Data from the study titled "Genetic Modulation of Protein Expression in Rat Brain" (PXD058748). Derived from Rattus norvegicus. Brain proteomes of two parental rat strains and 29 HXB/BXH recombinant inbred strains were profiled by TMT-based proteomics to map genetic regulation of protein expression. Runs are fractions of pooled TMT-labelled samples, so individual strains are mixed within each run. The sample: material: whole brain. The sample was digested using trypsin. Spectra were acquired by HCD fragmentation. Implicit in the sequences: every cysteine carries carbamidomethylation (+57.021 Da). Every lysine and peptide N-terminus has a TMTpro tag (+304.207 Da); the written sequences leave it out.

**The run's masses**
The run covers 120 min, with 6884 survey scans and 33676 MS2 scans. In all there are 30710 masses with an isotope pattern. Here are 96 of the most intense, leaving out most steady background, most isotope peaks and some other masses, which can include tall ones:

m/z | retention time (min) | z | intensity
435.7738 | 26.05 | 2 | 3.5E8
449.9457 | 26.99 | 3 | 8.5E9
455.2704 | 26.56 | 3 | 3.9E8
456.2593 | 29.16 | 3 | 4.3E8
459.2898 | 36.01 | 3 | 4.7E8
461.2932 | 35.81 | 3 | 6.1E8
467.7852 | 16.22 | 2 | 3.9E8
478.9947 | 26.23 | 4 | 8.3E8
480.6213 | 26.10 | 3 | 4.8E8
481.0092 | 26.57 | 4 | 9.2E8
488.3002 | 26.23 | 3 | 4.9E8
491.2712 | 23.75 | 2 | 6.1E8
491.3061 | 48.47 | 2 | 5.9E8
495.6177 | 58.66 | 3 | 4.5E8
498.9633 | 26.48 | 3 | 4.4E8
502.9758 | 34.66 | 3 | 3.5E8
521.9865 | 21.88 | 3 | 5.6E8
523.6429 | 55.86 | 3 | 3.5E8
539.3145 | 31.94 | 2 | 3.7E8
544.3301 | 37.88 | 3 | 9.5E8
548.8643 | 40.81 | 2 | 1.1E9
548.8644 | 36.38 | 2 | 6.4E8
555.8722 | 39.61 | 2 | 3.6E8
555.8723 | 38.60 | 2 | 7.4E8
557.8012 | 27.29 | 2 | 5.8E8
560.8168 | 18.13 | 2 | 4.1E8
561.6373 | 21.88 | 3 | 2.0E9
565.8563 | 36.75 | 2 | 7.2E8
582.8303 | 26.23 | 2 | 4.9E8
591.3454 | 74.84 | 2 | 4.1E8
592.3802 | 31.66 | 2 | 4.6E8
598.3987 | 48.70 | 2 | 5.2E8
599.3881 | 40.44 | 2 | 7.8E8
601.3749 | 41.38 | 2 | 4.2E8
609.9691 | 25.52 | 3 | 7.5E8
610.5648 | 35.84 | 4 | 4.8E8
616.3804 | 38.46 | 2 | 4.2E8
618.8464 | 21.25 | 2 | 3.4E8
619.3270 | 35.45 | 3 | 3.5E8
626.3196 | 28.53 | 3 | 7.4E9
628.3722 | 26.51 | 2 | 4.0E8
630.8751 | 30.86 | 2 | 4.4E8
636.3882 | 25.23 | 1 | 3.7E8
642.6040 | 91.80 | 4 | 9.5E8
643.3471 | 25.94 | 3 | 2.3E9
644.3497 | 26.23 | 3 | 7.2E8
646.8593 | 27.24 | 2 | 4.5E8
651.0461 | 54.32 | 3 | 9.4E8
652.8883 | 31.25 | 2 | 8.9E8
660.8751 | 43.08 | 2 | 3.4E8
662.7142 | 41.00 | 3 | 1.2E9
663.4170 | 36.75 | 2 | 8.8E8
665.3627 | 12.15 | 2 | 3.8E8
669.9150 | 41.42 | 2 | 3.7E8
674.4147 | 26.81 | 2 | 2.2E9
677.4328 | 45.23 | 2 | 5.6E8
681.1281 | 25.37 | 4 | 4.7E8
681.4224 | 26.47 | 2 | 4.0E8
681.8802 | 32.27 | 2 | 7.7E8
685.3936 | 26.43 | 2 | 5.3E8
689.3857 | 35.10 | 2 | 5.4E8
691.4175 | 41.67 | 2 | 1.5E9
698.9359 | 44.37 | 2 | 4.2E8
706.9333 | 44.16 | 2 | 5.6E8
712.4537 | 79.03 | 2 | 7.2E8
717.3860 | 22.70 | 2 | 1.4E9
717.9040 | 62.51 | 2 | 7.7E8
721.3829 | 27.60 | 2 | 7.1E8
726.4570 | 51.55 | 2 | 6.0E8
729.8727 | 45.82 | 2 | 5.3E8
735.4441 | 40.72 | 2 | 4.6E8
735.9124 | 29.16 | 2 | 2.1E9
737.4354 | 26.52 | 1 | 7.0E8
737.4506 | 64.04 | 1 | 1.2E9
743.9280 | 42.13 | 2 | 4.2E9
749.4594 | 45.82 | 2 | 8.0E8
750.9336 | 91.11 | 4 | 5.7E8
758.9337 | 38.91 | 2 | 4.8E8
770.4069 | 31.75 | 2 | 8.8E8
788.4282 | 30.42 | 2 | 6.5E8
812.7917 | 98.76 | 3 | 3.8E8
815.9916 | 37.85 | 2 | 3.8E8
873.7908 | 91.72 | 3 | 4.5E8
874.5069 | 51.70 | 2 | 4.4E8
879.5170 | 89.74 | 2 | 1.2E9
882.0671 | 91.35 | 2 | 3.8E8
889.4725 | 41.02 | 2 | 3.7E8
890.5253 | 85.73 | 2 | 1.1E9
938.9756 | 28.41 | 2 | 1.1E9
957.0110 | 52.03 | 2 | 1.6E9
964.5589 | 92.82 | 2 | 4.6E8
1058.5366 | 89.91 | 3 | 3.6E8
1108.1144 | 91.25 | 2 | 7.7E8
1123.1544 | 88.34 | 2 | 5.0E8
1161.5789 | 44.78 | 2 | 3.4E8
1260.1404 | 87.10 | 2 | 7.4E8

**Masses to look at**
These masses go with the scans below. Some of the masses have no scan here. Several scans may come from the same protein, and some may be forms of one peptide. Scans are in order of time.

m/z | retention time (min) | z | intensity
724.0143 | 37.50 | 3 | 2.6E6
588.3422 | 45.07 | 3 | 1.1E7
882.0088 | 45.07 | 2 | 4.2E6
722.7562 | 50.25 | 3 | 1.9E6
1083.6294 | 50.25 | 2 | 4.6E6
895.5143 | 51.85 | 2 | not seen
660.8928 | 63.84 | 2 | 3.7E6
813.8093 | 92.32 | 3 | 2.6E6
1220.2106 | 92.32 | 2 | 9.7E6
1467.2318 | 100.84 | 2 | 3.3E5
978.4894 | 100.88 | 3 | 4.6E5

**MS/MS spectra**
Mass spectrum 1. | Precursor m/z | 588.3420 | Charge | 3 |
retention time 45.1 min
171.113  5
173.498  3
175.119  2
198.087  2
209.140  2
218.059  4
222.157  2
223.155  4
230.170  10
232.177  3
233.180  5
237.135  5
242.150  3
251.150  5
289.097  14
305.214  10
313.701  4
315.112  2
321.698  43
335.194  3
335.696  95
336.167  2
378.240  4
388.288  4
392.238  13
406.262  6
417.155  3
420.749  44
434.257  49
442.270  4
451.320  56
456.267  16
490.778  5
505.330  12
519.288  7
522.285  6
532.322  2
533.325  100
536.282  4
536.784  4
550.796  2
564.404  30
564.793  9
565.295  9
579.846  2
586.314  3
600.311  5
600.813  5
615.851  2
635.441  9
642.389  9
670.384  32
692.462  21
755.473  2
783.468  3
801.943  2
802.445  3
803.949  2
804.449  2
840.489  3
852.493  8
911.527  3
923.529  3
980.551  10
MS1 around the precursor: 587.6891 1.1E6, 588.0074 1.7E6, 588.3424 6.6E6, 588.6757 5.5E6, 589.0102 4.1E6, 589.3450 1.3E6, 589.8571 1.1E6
Peak annotations:
mz,ion
451.320,y1
564.404,y2
635.441,y3
692.462,y4
852.493,y5
923.529,y6
980.551,y7
490.778,y7^2+
615.851,y9^2+
434.257,b1
533.325,b2
670.384,b3
335.696,b3^2+
783.468,b4
392.238,b4^2+
840.489,b5
420.749,b5^2+
911.527,b6
456.267,b6^2+
536.282,b7^2+
564.793,b8^2+
600.311,b9^2+
406.262,a1
505.330,a2
642.389,a3
755.473,a4
171.113,int(LG)
209.140,int(VH-CO)
218.059,int(CG)
223.155,int(HL-CO)
237.135,int(VH)
242.150,int(LGA)
251.150,int(HL)
289.097,int(GAC)
305.214,whole tag
536.784,b7^2+ iso1
565.295,b8^2+ iso1
600.813,b9^2+ iso1
What it could be:
#1 EVHLGACGALK (prob. 99%)

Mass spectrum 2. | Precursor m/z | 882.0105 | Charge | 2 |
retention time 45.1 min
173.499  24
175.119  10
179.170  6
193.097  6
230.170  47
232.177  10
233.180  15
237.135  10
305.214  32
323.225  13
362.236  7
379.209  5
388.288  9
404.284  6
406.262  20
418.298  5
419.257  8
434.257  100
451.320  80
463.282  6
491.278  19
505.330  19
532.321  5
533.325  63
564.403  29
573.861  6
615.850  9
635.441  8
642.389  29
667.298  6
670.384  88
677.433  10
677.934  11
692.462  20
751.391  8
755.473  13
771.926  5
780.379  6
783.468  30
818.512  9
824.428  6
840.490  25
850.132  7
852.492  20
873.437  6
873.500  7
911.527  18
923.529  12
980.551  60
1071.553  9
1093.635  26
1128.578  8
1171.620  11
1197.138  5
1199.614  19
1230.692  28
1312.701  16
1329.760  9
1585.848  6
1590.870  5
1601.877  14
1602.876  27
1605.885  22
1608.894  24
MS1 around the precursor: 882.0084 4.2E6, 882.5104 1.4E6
Same neutral mass as scan 1, in a different charge state and at about the same time. The peaks in common include that scan's y1, y2, y3, y4, y5, y6, y7 and y9^2+.
Peak annotations:
mz,ion
451.320,y1
564.403,y2
635.441,y3
692.462,y4
852.492,y5
923.529,y6
980.551,y7
1093.635,y8
1230.692,y9
615.850,y9^2+
1329.760,y10
434.257,b1
533.325,b2
670.384,b3
783.468,b4
840.490,b5
911.527,b6
1071.553,b7
1128.578,b8
1199.614,b9
1312.701,b10
406.262,a1
505.330,a2
642.389,a3
755.473,a4
1171.620,a9
873.500,p-NH3^2+
237.135,int(VH)
379.209,int(HLGA)
305.214,whole tag
What it could be:
#1 EVHLGACGALK (prob. 99%)

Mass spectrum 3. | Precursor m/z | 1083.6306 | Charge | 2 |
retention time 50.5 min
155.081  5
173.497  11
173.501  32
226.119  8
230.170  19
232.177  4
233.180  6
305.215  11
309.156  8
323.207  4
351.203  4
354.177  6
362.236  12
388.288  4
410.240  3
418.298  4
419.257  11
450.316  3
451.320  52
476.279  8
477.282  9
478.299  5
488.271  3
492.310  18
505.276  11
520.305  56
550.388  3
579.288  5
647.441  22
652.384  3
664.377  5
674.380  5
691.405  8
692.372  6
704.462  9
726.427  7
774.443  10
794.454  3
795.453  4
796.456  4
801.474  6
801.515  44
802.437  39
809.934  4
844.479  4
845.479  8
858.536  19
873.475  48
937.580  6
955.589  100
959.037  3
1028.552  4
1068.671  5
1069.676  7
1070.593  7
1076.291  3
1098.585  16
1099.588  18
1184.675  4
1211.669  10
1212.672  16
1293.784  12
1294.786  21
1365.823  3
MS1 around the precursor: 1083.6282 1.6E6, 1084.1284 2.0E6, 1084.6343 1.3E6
Peak annotations:
mz,ion
451.320,y1
550.388,y2
647.441,y3
704.462,y4
801.515,y5
858.536,y6
955.589,y7
1068.671,y8
1293.784,y11
362.236,b1
419.257,b2
520.305,b3
674.380,b5
802.437,b6
873.475,b7
1098.585,b10
1211.669,b11
492.310,a3
774.443,a6
845.479,a7
1070.593,a10
155.081,int(PG)
226.119,int(APG)
309.156,int(PGPG)
351.203,int(PGPV)
354.177,int(PGQA)
505.276,int(PGPGPV)
305.215,whole tag
1099.588,b10 iso1
What it could be:
#1 GGTPGQAPGALPGPGPVK (prob. 99%)

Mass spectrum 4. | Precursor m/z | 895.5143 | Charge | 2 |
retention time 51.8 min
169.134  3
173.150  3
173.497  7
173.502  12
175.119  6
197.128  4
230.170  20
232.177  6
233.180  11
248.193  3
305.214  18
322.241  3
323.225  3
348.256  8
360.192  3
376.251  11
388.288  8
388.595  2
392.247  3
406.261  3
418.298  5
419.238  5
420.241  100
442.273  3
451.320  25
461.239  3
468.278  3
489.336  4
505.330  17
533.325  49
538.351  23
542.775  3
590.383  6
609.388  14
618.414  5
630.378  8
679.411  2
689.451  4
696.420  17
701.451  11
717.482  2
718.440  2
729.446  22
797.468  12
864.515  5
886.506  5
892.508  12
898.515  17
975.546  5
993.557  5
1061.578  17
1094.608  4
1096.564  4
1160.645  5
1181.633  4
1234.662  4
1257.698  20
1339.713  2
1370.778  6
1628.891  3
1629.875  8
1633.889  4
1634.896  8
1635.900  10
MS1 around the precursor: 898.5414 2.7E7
Peak annotations:
mz,ion
451.320,y1
538.351,y2
609.388,y3
696.420,y4
797.468,y5
898.515,y6
1061.578,y7
1160.645,y8
1257.698,y9
1370.778,y10
420.241,b1
533.325,b2
630.378,b3
729.446,b4
892.508,b5
993.557,b6
1094.608,b7
1181.633,b8
1339.713,b10
975.546,b6-H2O
1234.662,b9-H2O
392.247,a1
505.330,a2
701.451,a4
864.515,a5
886.506,p-H2O^2+
169.134,int(PV-CO)
197.128,int(PV)
360.192,int(PVY)
461.239,int(PVYT)
305.214,whole tag
What it could be:
#1 DLPVYTTSASK (prob. 99%)

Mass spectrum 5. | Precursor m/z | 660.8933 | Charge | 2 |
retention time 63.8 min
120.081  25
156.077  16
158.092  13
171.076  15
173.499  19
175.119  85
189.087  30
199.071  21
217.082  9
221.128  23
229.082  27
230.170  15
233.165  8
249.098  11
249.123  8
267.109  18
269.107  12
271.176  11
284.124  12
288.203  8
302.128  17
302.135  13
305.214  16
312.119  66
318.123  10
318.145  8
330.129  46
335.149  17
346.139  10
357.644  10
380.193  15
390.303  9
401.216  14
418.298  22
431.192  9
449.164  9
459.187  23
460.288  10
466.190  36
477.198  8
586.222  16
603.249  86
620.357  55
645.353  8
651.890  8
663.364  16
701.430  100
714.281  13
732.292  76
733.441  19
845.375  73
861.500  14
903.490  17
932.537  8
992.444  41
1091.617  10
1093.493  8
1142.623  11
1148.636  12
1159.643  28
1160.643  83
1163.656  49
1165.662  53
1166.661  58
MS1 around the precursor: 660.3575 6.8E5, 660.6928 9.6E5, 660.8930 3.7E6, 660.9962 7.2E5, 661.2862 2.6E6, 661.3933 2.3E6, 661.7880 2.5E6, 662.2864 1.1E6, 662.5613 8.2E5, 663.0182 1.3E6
Peak annotations:
mz,ion
175.119,y1
288.203,y2
460.288,y4
701.430,y6
903.490,y8
418.298,b1
620.357,b3
733.441,b4
861.500,b5
932.537,b6
158.092,y1-NH3
271.176,y2-NH3
390.303,a1
651.890,p-H2O^2+
305.214,whole tag
What it could be:
#1 LSDLQATLR (prob. 99%)

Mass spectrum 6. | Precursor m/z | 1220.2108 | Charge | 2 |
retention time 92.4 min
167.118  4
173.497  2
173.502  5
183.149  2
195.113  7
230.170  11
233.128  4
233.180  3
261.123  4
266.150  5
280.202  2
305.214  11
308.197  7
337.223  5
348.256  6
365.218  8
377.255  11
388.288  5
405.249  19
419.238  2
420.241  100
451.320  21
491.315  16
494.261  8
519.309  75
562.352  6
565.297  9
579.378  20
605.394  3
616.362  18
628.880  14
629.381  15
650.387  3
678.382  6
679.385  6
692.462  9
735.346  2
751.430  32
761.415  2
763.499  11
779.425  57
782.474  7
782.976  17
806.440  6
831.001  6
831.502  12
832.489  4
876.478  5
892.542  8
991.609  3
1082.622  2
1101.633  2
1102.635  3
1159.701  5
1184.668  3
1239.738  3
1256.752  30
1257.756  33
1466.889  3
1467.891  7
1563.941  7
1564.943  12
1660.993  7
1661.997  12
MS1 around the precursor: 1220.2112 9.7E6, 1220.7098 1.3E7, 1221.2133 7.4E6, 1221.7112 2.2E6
Peak annotations:
mz,ion
451.320,y1
579.378,y2
692.462,y3
763.499,y4
892.542,y5
991.609,y6
1159.701,y8
1256.752,y9
628.880,y9^2+
1466.889,y11
1563.941,y12
782.474,y12^2+
1660.993,y13
831.001,y13^2+
420.241,b1
519.309,b2
616.362,b3
779.425,b4
876.478,b5
562.352,y2-NH3
761.415,b4-H2O
491.315,a2
751.430,a4
167.118,int(PP-CO)
195.113,int(PP)
233.128,int(PY-CO)
261.123,int(PY)
266.150,int(PPA)
308.197,int(PPL)
365.218,int(PPAV)
405.249,int(PPPL)
494.261,int(PPAVE)
565.297,int(PPAVEA)
305.214,whole tag
629.381,y9^2+ iso1
831.502,y13^2+ iso1
1257.756,y9 iso1
1564.943,y12 iso1
1661.997,y13 iso1
What it could be:
#1 DVPYPPPLPPAVEAIQK (prob. 99%)

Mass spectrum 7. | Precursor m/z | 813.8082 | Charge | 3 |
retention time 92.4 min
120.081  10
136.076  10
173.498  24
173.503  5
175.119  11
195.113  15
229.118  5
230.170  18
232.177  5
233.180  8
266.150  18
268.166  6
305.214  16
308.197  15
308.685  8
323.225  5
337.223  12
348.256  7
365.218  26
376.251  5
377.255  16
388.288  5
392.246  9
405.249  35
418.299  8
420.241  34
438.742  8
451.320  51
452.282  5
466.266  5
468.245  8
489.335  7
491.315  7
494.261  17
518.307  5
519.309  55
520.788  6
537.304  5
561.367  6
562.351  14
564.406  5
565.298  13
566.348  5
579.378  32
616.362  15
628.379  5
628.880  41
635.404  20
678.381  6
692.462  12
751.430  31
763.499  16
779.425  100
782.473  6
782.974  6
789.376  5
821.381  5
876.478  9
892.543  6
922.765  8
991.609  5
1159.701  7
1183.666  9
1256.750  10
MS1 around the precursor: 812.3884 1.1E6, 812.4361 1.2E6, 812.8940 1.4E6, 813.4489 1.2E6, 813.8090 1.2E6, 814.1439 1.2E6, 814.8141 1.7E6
Same neutral mass as scan 6, at another charge and at about the same time. Shared peaks include scan 6's y3, y4, y5, y6, y8, y9, y9^2+ and y12^2+.
Peak annotations:
mz,ion
451.320,y1
579.378,y2
692.462,y3
763.499,y4
892.543,y5
991.609,y6
1159.701,y8
1256.750,y9
628.880,y9^2+
782.473,y12^2+
420.241,b1
519.309,b2
616.362,b3
779.425,b4
876.478,b5
1183.666,b8
561.367,y2-H2O
562.351,y2-NH3
392.246,a1
491.315,a2
751.430,a4
195.113,int(PP)
229.118,int(VE)
266.150,int(PPA)
268.166,int(PAV)
308.197,int(PPL)
365.218,int(PPAV)
405.249,int(PPPL)
468.245,int(PAVEA)
494.261,int(PPAVE)
565.298,int(PPAVEA)
136.076,Imm-Y
305.214,whole tag
782.974,y12^2+ iso1
What it could be:
#1 DVPYPPPLPPAVEAIQK (prob. 99%)

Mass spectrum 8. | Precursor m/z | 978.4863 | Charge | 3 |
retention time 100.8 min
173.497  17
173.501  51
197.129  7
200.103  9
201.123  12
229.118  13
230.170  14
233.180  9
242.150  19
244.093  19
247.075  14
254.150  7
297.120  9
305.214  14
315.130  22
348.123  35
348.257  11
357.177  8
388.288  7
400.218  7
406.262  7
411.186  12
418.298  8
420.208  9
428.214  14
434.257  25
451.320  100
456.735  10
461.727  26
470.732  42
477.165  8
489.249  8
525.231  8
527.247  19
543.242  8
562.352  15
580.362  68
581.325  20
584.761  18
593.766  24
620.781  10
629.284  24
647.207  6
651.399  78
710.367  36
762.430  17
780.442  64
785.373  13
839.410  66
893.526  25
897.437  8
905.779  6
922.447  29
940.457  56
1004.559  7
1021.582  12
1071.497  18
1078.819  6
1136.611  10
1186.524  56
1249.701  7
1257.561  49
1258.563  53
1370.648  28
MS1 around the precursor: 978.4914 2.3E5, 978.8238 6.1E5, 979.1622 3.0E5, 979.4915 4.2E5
Peak annotations:
mz,ion
451.320,y1
580.362,y2
651.399,y3
780.442,y4
893.526,y5
1021.582,y6
1136.611,y7
1249.701,y8
434.257,b1
581.325,b2
710.367,b3
839.410,b4
940.457,b5
1071.497,b6
1186.524,b7
1257.561,b8
1370.648,b9
562.352,y2-H2O
762.430,y4-H2O
1004.559,y6-NH3
922.447,b5-H2O
406.262,a1
200.103,int(QA)
201.123,int(DI-CO)
229.118,int(DI)
242.150,int(LQ)
244.093,int(DQ)
247.075,int(MD)
315.130,int(QAD)
348.123,int(TMD)
357.177,int(IDQ)
428.214,int(DALQ)
477.165,int(ETMD)
305.214,whole tag
1258.563,b8 iso1
What it could be:
#1 EFEETMDALQADIDQLEAEK (prob. 99%)

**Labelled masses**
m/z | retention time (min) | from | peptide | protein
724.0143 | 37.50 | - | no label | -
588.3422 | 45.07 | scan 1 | EVHLGACGALK | Ctnnd1
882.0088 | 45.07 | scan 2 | EVHLGACGALK | Ctnnd1
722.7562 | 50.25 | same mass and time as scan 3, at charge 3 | GGTPGQAPGALPGPGPVK | Dctn1
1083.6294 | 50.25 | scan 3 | GGTPGQAPGALPGPGPVK | Dctn1
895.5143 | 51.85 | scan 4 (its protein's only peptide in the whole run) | DLPVYTTSASK | Zdhhc20 (rests on one peptide)
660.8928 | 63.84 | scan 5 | LSDLQATLR | Nckipsd
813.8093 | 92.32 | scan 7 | DVPYPPPLPPAVEAIQK | Ptgr2
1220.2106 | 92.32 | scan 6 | DVPYPPPLPPAVEAIQK | Ptgr2
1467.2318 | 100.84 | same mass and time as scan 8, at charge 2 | EFEETMDALQADIDQLEAEK | Dctn1
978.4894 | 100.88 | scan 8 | EFEETMDALQADIDQLEAEK | Dctn1

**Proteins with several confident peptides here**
- Scans 3 and 8: 2 peptides of Dynactin subunit 1 (Dctn1, P28023). These scans cover residues 1010-1029 and 1070-1087 of its 1280 residues.